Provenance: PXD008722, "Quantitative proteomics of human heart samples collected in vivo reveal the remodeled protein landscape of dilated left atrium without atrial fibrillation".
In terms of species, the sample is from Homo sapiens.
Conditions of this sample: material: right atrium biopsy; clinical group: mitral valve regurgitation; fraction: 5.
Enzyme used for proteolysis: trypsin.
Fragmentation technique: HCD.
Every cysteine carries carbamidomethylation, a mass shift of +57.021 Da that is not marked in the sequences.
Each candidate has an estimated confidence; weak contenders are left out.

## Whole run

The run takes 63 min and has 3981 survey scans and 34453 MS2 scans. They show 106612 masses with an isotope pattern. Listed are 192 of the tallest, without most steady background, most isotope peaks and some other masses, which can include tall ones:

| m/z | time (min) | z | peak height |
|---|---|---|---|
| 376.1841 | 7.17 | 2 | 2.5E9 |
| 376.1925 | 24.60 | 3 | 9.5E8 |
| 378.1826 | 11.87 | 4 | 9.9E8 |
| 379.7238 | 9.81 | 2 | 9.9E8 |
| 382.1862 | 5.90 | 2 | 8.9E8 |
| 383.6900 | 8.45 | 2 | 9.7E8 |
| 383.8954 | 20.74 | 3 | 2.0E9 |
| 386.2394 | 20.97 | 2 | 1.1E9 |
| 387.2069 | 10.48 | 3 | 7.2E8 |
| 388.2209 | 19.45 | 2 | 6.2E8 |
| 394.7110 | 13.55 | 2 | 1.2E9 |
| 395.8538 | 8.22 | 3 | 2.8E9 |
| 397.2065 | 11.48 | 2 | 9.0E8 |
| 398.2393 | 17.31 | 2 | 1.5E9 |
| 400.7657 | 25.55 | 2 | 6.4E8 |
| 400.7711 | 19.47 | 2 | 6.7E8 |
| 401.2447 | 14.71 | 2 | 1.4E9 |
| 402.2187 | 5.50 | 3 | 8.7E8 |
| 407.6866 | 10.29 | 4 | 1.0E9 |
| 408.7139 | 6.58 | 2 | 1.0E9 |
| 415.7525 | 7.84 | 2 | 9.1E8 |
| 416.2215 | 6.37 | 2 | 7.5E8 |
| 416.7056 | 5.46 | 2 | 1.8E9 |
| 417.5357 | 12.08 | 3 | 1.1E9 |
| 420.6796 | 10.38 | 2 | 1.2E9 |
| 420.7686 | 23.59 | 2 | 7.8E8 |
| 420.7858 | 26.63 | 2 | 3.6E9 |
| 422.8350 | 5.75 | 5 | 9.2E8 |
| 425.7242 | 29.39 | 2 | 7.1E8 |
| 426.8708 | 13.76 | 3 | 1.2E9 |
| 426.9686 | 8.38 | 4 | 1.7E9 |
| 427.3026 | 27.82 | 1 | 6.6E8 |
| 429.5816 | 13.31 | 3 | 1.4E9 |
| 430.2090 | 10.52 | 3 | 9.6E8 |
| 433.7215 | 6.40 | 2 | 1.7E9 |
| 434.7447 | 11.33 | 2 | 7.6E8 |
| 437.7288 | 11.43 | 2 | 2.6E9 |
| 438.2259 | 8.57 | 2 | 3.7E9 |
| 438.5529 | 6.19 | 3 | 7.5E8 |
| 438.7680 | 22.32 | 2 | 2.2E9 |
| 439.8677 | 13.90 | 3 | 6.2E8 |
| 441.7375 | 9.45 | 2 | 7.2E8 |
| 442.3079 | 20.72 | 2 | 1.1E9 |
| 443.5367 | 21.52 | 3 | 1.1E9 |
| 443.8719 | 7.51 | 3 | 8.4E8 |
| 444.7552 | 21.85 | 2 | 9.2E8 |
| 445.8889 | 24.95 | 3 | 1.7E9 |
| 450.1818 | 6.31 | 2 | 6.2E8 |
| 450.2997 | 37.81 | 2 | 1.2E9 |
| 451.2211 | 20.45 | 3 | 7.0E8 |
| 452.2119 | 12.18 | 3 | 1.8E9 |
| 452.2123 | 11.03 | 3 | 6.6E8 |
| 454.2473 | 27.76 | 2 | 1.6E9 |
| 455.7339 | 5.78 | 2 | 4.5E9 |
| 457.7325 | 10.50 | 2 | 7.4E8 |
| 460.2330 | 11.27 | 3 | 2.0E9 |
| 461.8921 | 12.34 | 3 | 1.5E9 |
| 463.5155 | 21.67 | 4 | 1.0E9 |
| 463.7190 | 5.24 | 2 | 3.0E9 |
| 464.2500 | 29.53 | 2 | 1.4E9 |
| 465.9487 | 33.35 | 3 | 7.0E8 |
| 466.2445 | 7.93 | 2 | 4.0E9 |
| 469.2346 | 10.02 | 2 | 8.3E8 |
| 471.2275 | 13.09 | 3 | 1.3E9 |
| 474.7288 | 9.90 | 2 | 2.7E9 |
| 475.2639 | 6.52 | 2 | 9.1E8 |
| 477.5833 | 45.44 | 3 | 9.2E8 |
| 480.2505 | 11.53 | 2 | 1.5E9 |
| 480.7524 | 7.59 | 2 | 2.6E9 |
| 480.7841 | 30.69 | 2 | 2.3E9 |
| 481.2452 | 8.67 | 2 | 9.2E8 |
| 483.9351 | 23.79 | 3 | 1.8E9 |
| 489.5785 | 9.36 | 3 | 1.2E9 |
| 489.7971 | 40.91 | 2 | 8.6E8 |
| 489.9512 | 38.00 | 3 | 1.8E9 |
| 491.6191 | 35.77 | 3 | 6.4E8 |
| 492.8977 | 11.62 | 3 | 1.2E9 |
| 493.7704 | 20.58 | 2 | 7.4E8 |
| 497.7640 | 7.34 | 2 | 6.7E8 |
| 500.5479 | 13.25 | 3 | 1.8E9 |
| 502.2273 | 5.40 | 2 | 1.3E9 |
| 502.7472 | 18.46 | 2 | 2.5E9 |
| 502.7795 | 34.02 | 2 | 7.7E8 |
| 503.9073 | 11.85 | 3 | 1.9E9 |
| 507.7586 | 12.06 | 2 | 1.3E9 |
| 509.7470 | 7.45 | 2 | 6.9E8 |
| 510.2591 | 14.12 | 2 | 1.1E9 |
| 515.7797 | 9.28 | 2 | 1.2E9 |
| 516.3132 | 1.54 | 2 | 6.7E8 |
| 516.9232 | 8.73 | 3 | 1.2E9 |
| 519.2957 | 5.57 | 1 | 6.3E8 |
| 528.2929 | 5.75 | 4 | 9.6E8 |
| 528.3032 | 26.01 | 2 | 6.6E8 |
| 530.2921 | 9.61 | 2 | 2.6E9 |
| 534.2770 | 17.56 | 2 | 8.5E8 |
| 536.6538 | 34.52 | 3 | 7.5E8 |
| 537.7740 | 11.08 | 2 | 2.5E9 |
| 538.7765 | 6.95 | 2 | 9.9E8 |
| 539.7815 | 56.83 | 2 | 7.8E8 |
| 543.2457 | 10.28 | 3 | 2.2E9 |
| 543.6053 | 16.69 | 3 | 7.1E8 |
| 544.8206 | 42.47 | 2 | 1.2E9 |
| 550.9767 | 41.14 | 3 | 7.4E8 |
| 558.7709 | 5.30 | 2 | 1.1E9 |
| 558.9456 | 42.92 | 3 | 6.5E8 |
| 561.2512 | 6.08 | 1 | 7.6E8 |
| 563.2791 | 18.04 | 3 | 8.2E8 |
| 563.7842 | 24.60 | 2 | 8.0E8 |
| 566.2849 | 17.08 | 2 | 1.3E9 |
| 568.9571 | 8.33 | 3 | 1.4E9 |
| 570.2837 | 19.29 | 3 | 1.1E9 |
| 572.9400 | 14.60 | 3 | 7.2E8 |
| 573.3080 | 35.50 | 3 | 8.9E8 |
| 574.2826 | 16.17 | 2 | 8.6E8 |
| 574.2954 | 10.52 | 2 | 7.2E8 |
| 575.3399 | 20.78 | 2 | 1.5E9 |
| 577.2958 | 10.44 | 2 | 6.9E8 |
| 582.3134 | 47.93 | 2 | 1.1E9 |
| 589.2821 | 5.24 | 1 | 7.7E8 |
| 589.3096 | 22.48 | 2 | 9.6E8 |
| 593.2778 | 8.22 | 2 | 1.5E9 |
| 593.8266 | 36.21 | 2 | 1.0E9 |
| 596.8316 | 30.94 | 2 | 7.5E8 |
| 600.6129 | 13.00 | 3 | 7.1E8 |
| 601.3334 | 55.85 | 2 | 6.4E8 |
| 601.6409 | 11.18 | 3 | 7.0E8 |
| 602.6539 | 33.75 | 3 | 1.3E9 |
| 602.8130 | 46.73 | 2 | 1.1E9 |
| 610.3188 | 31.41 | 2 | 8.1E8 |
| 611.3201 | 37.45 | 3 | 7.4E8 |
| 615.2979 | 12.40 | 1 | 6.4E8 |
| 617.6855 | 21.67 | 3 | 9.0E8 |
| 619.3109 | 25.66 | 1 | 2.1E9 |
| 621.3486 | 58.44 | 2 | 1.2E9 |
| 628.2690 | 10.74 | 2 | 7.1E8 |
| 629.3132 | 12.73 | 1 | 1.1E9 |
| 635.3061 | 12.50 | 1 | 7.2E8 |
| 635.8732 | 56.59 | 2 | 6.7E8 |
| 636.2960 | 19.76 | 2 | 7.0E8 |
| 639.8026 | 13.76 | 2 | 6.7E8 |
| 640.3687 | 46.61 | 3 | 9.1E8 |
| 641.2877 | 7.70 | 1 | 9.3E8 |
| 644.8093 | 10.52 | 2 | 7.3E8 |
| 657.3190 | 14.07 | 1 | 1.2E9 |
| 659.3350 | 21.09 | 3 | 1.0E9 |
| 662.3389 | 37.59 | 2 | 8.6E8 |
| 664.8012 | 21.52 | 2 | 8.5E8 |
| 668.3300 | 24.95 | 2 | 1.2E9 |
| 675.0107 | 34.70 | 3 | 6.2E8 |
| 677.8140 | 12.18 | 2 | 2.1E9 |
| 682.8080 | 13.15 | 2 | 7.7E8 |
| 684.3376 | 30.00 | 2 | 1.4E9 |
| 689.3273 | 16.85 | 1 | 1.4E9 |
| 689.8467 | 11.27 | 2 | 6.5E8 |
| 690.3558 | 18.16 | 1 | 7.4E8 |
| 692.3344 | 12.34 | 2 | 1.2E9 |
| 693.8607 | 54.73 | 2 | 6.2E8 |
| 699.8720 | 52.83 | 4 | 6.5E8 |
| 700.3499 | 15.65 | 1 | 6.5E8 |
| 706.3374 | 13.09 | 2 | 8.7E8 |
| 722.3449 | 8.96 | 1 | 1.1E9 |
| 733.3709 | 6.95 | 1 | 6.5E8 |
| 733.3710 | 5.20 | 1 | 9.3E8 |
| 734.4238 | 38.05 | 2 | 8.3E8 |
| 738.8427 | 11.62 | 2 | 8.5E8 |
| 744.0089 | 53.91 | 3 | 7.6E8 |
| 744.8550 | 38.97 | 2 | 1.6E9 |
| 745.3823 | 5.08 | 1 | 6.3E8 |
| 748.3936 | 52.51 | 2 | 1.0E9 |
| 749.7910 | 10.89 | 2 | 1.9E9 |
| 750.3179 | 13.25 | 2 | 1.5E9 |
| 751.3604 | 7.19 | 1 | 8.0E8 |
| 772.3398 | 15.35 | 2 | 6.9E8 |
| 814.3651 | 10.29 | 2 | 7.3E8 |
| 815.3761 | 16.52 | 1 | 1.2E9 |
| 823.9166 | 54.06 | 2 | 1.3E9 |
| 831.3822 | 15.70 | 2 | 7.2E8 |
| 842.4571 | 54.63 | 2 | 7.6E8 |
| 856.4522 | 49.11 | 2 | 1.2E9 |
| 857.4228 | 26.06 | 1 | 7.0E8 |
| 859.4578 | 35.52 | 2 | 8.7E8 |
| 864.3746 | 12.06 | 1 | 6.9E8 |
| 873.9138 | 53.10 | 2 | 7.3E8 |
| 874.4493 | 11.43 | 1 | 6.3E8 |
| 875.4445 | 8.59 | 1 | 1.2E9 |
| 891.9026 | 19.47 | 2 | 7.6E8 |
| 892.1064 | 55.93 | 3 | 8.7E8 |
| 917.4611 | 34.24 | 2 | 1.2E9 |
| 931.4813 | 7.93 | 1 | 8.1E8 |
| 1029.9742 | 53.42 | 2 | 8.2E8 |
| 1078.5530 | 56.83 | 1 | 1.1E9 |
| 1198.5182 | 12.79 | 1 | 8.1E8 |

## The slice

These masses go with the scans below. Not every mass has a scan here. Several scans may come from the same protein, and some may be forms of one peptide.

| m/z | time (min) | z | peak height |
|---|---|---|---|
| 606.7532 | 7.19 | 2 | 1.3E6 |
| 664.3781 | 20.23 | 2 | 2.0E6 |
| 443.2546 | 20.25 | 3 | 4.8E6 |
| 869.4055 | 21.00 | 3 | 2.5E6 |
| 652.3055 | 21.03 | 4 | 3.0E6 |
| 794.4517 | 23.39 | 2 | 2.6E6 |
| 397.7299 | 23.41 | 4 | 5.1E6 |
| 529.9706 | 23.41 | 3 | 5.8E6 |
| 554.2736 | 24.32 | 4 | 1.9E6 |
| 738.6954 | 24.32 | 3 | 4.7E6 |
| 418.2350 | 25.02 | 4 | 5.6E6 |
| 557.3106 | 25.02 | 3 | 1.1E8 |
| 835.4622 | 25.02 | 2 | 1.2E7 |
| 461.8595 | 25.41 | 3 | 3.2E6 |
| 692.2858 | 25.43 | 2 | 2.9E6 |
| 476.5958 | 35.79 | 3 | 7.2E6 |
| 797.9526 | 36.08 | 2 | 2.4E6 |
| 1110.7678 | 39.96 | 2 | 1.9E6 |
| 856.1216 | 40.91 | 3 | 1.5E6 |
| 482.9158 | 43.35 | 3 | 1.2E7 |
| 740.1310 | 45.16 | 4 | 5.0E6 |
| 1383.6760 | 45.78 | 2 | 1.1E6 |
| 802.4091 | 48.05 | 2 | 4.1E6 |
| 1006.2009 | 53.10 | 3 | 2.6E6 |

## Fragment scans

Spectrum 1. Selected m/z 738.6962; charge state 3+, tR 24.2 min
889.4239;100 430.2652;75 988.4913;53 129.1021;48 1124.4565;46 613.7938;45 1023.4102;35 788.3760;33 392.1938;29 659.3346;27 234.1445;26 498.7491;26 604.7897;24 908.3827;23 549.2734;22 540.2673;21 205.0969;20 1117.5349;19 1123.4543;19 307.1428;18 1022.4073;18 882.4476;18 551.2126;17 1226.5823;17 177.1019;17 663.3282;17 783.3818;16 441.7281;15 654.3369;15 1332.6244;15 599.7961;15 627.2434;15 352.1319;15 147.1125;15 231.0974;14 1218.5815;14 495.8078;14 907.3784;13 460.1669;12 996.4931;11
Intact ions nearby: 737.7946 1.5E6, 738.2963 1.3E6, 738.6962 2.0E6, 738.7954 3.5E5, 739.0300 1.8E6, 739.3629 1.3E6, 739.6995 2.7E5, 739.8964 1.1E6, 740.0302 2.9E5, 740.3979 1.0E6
Candidate peptides:
- KAVSMHEVNTEVTENDPVSK | 99%
Interpreted peaks: 147.1125 [y1], 234.1445 [y2], 430.2652 [y4], 659.3346 [y6], 788.3760 [y7], 889.4239 [y8], 988.4913 [y9], 1117.5349 [y10], 1218.5815 [y11], 1332.6244 [y12], 654.3369 [b6], 783.3818 [b7], 392.1938 [b7++], 882.4476 [b8], 441.7281 [b8++], 996.4931 [b9], 498.7491 [b9++], 549.2734 [b10++], 1226.5823 [b11], 613.7938 [b11++], 663.3282 [b12++], 129.1021 [y1-H2O], 540.2673 [b10-H2O++], 604.7897 [b11-H2O++], 231.0974 [int TE], 460.1669 [int TEND]

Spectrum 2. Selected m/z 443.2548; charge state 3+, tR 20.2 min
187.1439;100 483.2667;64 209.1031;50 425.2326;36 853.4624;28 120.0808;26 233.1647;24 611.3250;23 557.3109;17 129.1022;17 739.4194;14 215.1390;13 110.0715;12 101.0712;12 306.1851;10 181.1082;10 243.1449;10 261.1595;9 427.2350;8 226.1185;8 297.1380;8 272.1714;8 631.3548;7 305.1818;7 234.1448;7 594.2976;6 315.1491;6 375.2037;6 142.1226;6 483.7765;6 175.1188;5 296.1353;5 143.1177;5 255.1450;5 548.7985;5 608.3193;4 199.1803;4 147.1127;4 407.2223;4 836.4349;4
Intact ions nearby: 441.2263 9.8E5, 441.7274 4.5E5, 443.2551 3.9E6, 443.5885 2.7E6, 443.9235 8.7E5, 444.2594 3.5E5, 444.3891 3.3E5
Candidate peptides:
- TIFLNKQPNPR | 99%
Interpreted peaks: 175.1188 [y1], 272.1714 [y2], 483.2667 [y4], 611.3250 [y5], 739.4194 [y6], 853.4624 [y7], 427.2350 [y7++], 483.7765 [y8++], 557.3109 [y9++], 215.1390 [b2], 255.1450 [y2-NH3], 594.2976 [y5-NH3], 836.4349 [y7-NH3], 548.7985 [y9-NH3++], 187.1439 [a2], 226.1185 [int QP], 233.1647 [int IF-CO], 243.1449 [int NK], 261.1595 [int IF], 375.2037 [int FLN], 101.0712 [imm Q], 120.0808 [imm F]

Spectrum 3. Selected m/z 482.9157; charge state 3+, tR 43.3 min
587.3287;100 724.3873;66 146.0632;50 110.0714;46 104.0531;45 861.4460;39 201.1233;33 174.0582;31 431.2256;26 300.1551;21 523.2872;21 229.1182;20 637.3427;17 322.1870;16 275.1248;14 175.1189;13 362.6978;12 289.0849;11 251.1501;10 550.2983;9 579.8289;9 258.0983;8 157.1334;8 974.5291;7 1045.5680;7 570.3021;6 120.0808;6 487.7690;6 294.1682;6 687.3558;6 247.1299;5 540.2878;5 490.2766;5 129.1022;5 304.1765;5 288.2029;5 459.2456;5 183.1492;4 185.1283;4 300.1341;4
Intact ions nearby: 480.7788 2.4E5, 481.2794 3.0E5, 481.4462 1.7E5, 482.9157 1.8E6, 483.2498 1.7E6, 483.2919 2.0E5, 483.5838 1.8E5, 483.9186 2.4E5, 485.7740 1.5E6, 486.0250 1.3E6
Candidate peptides: unassigned

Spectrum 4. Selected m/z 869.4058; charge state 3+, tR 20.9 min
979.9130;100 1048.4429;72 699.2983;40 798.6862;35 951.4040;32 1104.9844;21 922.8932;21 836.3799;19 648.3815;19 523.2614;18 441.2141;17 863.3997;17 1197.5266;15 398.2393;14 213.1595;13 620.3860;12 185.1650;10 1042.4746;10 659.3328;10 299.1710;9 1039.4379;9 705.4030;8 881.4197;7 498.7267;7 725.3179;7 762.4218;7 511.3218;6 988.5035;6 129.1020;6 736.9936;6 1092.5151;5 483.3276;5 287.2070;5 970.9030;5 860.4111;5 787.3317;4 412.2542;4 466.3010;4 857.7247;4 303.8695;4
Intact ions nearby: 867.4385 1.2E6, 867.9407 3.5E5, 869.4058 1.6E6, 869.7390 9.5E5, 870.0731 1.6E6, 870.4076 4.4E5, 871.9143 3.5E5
Candidate peptides:
- VLGQLHGGPSSCSATGTN(deam)RSDQYGR | 90%
Interpreted peaks: 523.2614 [y4], 725.3179 [y6], 881.4197 [y7], 441.2141 [y7++], 498.7267 [y8++], 787.3317 [y14++], 922.8932 [y17++], 951.4040 [y18++], 979.9130 [y19++], 1048.4429 [y20++], 1104.9844 [y21++], 1197.5266 [y23++], 798.6862 [y23+++], 836.3799 [y24+++], 213.1595 [b2], 398.2393 [b4], 511.3218 [b5], 648.3815 [b6], 705.4030 [b7], 762.4218 [b8], 863.3997 [b18++], 1042.4746 [b21++], 970.9030 [y19-H2O++], 1039.4379 [y20-H2O++], 185.1650 [a2], 483.3276 [a5], 620.3860 [a6], 299.1710 [int LGQ], 412.2542 [int LGQL]

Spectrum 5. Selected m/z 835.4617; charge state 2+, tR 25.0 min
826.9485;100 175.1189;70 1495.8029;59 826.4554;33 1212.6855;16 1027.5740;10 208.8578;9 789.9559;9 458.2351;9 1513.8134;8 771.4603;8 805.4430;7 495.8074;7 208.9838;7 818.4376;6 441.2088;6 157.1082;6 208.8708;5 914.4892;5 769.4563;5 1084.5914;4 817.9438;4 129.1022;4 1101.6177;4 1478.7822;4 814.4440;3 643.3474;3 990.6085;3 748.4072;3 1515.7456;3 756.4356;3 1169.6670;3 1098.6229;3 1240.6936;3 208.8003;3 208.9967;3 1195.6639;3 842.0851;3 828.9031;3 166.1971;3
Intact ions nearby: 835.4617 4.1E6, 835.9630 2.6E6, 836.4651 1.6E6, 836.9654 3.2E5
Candidate peptides:
- RLCAAAASILGKPADR | 99%
Interpreted peaks: 175.1189 [y1], 458.2351 [y4], 643.3474 [y6], 756.4356 [y7], 1098.6229 [y11], 1169.6670 [y12], 1240.6936 [y13], 1513.8134 [y15], 914.4892 [b9], 1027.5740 [b10], 1084.5914 [b11], 1212.6855 [b12], 1495.8029 [b15], 748.4072 [b15++], 157.1082 [y1-H2O], 441.2088 [y4-NH3], 1195.6639 [b12-NH3], 1478.7822 [b15-NH3], 826.4554 [parent-H2O++], 826.9485 [parent-NH3++]

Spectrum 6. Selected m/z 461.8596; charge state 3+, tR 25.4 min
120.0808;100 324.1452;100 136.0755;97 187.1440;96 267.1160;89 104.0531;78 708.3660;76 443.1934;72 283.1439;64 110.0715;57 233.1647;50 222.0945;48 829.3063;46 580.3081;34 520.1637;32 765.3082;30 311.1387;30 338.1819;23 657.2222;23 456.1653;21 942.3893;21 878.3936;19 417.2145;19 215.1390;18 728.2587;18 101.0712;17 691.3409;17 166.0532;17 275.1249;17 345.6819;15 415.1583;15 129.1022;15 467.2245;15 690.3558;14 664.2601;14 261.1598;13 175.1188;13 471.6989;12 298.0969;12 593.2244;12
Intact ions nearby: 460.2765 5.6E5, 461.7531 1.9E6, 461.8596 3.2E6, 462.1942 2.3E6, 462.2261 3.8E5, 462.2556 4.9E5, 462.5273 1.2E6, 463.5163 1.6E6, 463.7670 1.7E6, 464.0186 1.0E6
Candidate peptides:
- MYFLTAHHCGM(ox) | 98%
Interpreted peaks: 166.0532 [y1], 520.1637 [y4], 657.2222 [y5], 728.2587 [y6], 829.3063 [y7], 415.1583 [y7++], 942.3893 [y8], 471.6989 [y8++], 456.1653 [y4-CH4SO], 593.2244 [y5-CH4SO], 664.2601 [y6-CH4SO], 765.3082 [y7-CH4SO], 878.3936 [y8-CH4SO], 267.1160 [a2], 187.1440 [int LT-CO], 215.1390 [int LT], 233.1647 [int FL-CO], 261.1598 [int FL], 275.1249 [int HH], 283.1439 [int YF-CO], 298.0969 [int HC], 311.1387 [int YF], 104.0531 [imm M], 110.0715 [imm H], 120.0808 [imm F], 136.0755 [imm Y]

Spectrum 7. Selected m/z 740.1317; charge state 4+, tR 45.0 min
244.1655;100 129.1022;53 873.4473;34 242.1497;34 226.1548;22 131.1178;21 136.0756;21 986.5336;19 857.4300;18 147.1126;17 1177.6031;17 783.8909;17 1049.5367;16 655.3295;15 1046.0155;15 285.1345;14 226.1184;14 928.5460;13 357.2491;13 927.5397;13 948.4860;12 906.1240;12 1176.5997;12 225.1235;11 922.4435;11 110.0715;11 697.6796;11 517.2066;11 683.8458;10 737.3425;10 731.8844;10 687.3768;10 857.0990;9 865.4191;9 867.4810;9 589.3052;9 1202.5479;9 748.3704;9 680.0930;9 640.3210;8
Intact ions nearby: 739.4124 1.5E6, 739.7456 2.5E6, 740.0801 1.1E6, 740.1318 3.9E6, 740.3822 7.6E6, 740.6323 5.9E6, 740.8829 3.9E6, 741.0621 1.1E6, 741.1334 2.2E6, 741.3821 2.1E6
Candidate peptides:
- LQFHNVKPECLEAYNKICQEVLPK | 99%
Interpreted peaks: 147.1126 [y1], 244.1655 [y2], 357.2491 [y3], 873.4473 [y7], 986.5336 [y8], 731.8844 [y12++], 1046.0155 [y17++], 697.6796 [y17+++], 857.0990 [y21+++], 906.1240 [y22+++], 242.1497 [b2], 640.3210 [b5], 867.4810 [b7], 683.8458 [b11++], 748.3704 [b12++], 783.8909 [b13++], 865.4191 [b14++], 922.4435 [b15++], 129.1022 [y1-H2O], 226.1548 [y2-H2O], 225.1235 [b2-NH3], 285.1345 [int FH], 517.2066 [int CQEV], 110.0715 [imm H], 136.0756 [imm Y], 857.4300 [y21+++ isotope]

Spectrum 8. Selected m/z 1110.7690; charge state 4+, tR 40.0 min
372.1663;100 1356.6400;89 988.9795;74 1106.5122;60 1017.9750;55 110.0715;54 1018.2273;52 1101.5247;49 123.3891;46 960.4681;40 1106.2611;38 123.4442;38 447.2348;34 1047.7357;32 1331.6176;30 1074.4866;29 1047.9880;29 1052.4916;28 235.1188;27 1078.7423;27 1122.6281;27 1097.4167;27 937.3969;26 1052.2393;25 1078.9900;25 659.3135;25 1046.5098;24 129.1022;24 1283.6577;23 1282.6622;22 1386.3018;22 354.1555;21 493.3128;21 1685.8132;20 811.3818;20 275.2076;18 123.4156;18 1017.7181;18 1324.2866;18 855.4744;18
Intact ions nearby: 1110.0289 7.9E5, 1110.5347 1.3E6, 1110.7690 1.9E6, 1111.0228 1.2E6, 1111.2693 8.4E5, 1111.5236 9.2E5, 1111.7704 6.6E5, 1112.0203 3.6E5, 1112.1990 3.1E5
Candidate peptides:
- AYHPHCFTCVVCARPLEGTSFIVDQANRPHCVPDYHK at M+1 | 60%
- something unlisted | 40%
Interpreted peaks: 447.2348 [y3], 659.3135 [y5], 811.3818 [y13++], 1324.2866 [y33+++], 1356.6400 [y34+++], 372.1663 [b3], 1331.6176 [b34+++], 129.1022 [y1-H2O], 354.1555 [b3-H2O], 1106.2611 [parent-NH3++++], 110.0715 [imm H], 1106.5122 [parent-NH3++++ isotope]

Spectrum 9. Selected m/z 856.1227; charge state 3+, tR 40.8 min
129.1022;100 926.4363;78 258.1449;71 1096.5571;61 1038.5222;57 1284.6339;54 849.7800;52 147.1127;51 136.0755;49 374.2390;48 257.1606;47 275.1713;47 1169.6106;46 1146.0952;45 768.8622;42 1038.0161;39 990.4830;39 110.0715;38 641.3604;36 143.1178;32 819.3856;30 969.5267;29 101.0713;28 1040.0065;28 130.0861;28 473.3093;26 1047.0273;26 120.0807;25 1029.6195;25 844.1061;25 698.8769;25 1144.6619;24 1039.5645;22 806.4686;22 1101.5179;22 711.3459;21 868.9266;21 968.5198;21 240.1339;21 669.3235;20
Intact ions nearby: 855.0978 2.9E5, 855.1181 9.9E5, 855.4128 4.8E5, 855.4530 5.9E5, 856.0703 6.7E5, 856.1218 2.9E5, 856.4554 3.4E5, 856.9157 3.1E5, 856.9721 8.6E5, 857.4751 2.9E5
Candidate peptides: unidentified

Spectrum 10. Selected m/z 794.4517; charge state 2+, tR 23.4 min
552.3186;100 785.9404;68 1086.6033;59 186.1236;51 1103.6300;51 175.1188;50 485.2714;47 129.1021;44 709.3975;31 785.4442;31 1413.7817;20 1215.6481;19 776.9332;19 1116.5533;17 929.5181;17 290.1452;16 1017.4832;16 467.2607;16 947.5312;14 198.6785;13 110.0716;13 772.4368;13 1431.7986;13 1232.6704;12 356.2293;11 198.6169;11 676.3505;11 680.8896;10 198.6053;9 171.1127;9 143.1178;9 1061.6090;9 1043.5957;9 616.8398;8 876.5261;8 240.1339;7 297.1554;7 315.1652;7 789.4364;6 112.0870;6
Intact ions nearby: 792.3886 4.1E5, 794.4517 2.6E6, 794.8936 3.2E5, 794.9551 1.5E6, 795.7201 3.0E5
Candidate peptides:
- AVGKEPSLIFTNRR | 90%
Interpreted peaks: 175.1188 [y1], 1103.6300 [y9], 552.3186 [y9++], 1232.6704 [y10], 616.8398 [y10++], 680.8896 [y11++], 709.3975 [y12++], 171.1127 [b2], 356.2293 [b4], 485.2714 [b5], 1413.7817 [b13], 676.3505 [y5-NH3], 789.4364 [y6-NH3], 1086.6033 [y9-NH3], 1215.6481 [y10-NH3], 467.2607 [b5-H2O], 143.1178 [a2], 785.4442 [parent-H2O++], 785.9404 [parent-NH3++], 186.1236 [int GK], 297.1554 [int GKE-H2O], 315.1652 [int GKE], 112.0870 [imm R-NH3]

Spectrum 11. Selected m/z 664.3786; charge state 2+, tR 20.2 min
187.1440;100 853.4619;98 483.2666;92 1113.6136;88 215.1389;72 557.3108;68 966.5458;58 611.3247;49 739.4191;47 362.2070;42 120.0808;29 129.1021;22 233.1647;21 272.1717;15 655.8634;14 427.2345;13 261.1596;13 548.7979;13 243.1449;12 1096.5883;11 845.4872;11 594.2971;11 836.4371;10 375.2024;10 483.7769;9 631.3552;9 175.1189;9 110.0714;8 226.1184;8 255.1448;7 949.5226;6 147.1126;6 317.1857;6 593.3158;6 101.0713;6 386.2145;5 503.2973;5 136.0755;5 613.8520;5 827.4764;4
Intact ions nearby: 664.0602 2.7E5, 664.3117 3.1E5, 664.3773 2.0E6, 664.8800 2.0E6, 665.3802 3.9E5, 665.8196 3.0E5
Same neutral mass as scan 2, in a different charge state and at about the same time. Shared peaks include scan 2's y2, y4, y5, y6, y7, y7++, y8++ and y9++.
Candidate peptides:
- TIFLNKQPNPR | 99%
Interpreted peaks: 175.1189 [y1], 272.1717 [y2], 386.2145 [y3], 483.2666 [y4], 611.3247 [y5], 739.4191 [y6], 853.4619 [y7], 427.2345 [y7++], 966.5458 [y8], 483.7769 [y8++], 1113.6136 [y9], 557.3108 [y9++], 613.8520 [y10++], 215.1389 [b2], 362.2070 [b3], 845.4872 [b7], 255.1448 [y2-NH3], 594.2971 [y5-NH3], 836.4371 [y7-NH3], 949.5226 [y8-NH3], 1096.5883 [y9-NH3], 548.7979 [y9-NH3++], 827.4764 [b7-H2O], 187.1440 [a2], 655.8634 [parent-NH3++], 226.1184 [int QP], 233.1647 [int IF-CO], 243.1449 [int NK], 261.1596 [int IF], 375.2024 [int FLN], 503.2973 [int FLNK], 101.0713 [imm Q], 120.0808 [imm F]

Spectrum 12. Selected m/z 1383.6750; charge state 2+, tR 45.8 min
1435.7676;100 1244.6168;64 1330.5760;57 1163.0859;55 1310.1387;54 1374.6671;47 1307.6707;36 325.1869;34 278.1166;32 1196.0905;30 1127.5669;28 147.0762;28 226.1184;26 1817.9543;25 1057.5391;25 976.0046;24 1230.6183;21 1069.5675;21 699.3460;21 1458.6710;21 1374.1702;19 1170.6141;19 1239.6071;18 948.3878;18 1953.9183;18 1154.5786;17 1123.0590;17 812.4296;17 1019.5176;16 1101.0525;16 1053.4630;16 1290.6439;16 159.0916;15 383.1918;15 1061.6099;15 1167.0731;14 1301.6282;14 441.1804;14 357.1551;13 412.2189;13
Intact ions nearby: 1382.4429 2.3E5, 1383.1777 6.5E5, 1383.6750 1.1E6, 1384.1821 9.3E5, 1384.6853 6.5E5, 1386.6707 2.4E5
Candidate peptides:
- WTSPQVIKETHKPLGDWSYAYMQ at M+1 | 99%
Interpreted peaks: 147.0762 [y1], 278.1166 [y2], 441.1804 [y3], 948.3878 [y7], 1330.5760 [y11], 1458.6710 [y12], 1953.9183 [y16], 1196.0905 [y20++], 1239.6071 [y21++], 699.3460 [b6], 812.4296 [b7], 1069.5675 [b9], 1170.6141 [b10], 1307.6707 [b11], 1435.7676 [b12], 1817.9543 [b16], 1127.5669 [b19++], 1163.0859 [b20++], 1244.6168 [b21++], 1310.1387 [b22++], 357.1551 [b3-H2O], 1290.6439 [b11-NH3], 1154.5786 [b20-NH3++], 1301.6282 [b22-NH3++], 1374.1702 [parent-H2O++], 1374.6671 [parent-NH3++], 226.1184 [int PQ], 325.1869 [int PQV], 383.1918 [int PLGD], 412.2189 [int SPQV], 159.0916 [imm W]

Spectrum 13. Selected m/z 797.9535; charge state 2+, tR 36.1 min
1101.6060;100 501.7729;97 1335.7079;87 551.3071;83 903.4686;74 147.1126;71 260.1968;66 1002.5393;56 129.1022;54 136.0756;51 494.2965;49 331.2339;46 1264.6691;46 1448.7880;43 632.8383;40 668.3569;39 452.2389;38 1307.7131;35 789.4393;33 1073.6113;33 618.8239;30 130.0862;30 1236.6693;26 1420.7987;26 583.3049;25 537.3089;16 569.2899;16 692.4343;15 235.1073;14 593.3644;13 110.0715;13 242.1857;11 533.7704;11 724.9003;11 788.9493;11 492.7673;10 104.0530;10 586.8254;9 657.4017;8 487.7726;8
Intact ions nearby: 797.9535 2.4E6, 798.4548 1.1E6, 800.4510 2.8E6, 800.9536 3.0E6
Candidate peptides:
- RKTVTAMDVVYALK | 99%
Interpreted peaks: 147.1126 [y1], 260.1968 [y2], 331.2339 [y3], 494.2965 [y4], 593.3644 [y5], 692.4343 [y6], 657.4017 [b6], 903.4686 [b8], 452.2389 [b8++], 1002.5393 [b9], 501.7729 [b9++], 1101.6060 [b10], 551.3071 [b10++], 1264.6691 [b11], 632.8383 [b11++], 1335.7079 [b12], 668.3569 [b12++], 1448.7880 [b13], 724.9003 [b13++], 129.1022 [y1-H2O], 130.0862 [y1-NH3], 242.1857 [y2-H2O], 492.7673 [b9-H2O++], 1073.6113 [a10], 1236.6693 [a11], 1307.7131 [a12], 1420.7987 [a13], 788.9493 [parent-H2O++], 789.4393 [parent-NH3++], 235.1073 [int YA], 104.0530 [imm M], 136.0756 [imm Y]

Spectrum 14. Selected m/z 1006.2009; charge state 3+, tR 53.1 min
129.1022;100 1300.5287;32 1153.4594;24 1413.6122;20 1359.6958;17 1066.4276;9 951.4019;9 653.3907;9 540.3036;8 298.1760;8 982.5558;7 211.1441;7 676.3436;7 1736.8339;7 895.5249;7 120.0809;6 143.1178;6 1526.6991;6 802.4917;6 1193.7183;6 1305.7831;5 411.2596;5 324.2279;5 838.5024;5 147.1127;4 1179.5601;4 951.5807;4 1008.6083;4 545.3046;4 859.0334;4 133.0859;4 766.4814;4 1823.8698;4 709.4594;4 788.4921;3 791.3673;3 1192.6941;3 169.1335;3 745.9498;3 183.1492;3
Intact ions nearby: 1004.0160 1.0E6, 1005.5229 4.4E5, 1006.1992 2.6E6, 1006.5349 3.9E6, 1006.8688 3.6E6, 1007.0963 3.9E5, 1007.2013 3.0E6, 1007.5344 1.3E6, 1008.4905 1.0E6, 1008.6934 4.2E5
Candidate peptides:
- GIKPVTLELGGKSPLIIFSDCDMNNAVK | 99%
Interpreted peaks: 147.1127 [y1], 545.3046 [y5], 676.3436 [y6], 791.3673 [y7], 951.4019 [y8], 1066.4276 [y9], 1153.4594 [y10], 1300.5287 [y11], 1413.6122 [y12], 1526.6991 [y13], 1736.8339 [y15], 1823.8698 [y16], 1359.6958 [y25++], 709.4594 [b7], 838.5024 [b8], 951.5807 [b9], 1008.6083 [b10], 1193.7183 [b12], 745.9498 [b15++], 802.4917 [b16++], 859.0334 [b17++], 129.1022 [y1-H2O], 143.1178 [a2], 183.1492 [int PL-CO], 211.1441 [int PL], 298.1760 [int PVT], 324.2279 [int PLI], 411.2596 [int PVTL], 540.3036 [int PVTLE], 653.3907 [int PVTLEL], 120.0809 [imm F]

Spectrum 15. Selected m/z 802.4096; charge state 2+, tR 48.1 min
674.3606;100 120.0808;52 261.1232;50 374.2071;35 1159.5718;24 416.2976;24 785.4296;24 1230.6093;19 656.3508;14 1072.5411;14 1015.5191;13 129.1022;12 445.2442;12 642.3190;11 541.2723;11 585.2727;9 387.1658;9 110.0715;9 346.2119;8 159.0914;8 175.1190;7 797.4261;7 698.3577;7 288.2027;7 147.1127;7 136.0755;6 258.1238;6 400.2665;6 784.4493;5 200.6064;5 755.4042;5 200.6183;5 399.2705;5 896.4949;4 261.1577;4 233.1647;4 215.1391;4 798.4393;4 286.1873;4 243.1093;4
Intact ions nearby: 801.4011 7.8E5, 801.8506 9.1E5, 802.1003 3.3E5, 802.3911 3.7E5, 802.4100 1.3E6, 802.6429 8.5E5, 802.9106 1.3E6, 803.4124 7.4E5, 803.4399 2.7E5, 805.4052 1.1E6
Candidate peptides:
- M(ox)LLSAPSENDRVQK | 35%
- M(ox)LLASPSENDRVQK | 20%
- something unlisted | 45%
The peaks leave doubt about the order of one residue pair.
Interpreted peaks under the best match: 147.1127 [y1], 1072.5411 [y9], 1230.6093 [y11], 261.1232 [b2], 374.2071 [b3], 129.1022 [y1-H2O], 698.3577 [b7-H2O], 346.2119 [a3]

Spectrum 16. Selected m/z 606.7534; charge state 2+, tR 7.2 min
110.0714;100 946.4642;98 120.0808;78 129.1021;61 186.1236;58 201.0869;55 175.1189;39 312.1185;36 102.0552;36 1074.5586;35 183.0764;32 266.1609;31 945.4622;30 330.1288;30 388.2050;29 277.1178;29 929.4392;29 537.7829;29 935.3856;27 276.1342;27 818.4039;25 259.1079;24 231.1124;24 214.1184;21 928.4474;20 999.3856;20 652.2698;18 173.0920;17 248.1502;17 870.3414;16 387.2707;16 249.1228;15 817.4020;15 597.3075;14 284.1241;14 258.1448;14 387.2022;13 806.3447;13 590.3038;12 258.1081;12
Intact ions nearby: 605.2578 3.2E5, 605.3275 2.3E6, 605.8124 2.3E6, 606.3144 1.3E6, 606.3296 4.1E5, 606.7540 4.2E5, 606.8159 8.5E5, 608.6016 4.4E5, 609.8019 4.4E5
Candidate peptides:
- NVEAM(ox)SGM(ox)EGR | 90%
Interpreted peaks: 175.1189 [y1], 652.2698 [y6], 870.3414 [y8], 999.3856 [y9], 214.1184 [b2], 806.3447 [y8-CH4SO], 935.3856 [y9-CH4SO], 186.1236 [a2], 102.0552 [imm E]

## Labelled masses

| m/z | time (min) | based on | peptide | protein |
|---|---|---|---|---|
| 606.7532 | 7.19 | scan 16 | NVEAM(ox)SGM(ox)EGR | TNNI1 |
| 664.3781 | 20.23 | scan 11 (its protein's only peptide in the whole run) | TIFLNKQPNPR | UBA2 (rests on one peptide) |
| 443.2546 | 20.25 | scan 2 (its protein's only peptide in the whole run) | TIFLNKQPNPR | UBA2 (rests on one peptide) |
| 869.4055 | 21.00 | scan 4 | VLGQLHGGPSSCSATGTN(deam)RSDQYGR | Protease 1 (P15636) of Achromobacter lyticus, a contaminant |
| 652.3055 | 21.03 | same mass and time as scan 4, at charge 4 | VLGQLHGGPSSCSATGTN(deam)RSDQYGR | Protease 1 (P15636) of Achromobacter lyticus, a contaminant |
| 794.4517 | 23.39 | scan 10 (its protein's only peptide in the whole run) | AVGKEPSLIFTNRR | VLDLR (rests on one peptide) |
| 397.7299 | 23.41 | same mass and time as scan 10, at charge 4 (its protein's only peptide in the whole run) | AVGKEPSLIFTNRR | VLDLR (rests on one peptide) |
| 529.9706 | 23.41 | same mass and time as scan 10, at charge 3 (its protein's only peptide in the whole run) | AVGKEPSLIFTNRR | VLDLR (rests on one peptide) |
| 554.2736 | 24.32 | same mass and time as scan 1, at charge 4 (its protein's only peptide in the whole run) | KAVSMHEVNTEVTENDPVSK | SLC8A1 (rests on one peptide) |
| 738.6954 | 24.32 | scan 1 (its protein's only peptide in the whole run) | KAVSMHEVNTEVTENDPVSK | SLC8A1 (rests on one peptide) |
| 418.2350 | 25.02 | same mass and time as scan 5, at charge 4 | RLCAAAASILGKPADR | DDT (or a close relative) |
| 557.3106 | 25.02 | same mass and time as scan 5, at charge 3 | RLCAAAASILGKPADR | DDT (or a close relative) |
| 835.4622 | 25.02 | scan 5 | RLCAAAASILGKPADR | DDT (or a close relative) |
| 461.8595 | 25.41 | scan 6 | MYFLTAHHCGM(ox) | Protease 1 (P15636) of Achromobacter lyticus, a contaminant |
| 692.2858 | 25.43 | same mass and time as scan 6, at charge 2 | MYFLTAHHCGM(ox) | Protease 1 (P15636) of Achromobacter lyticus, a contaminant |
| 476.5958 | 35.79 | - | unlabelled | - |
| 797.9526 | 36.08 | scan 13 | RKTVTAMDVVYALK | H4C1 |
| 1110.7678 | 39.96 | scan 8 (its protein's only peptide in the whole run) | AYHPHCFTCVVCARPLEGTSFIVDQANRPHCVPDYHK at M+1 (uncertain) | ZYX, if the peptide is right (rests on one peptide) |
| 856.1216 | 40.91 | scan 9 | unlabelled | - |
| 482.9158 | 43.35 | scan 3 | unlabelled | - |
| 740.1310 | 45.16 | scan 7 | LQFHNVKPECLEAYNKICQEVLPK | NIPSNAP2 |
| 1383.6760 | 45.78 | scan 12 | WTSPQVIKETHKPLGDWSYAYMQ at M+1 | ALDH4A1 |
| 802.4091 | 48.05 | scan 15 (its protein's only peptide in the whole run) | M(ox)LLSAPSENDRVQK (only a guess) | BOD1L1, if the peptide is right (rests on one peptide) |
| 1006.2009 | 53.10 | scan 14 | GIKPVTLELGGKSPLIIFSDCDMNNAVK | ALDH9A1 |

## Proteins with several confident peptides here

- Scans 4 and 6: 2 peptides of Protease 1 (P15636, Achromobacter lyticus), a common contaminant. These scans cover residues 255-265 and 410-434 of its 653 residues.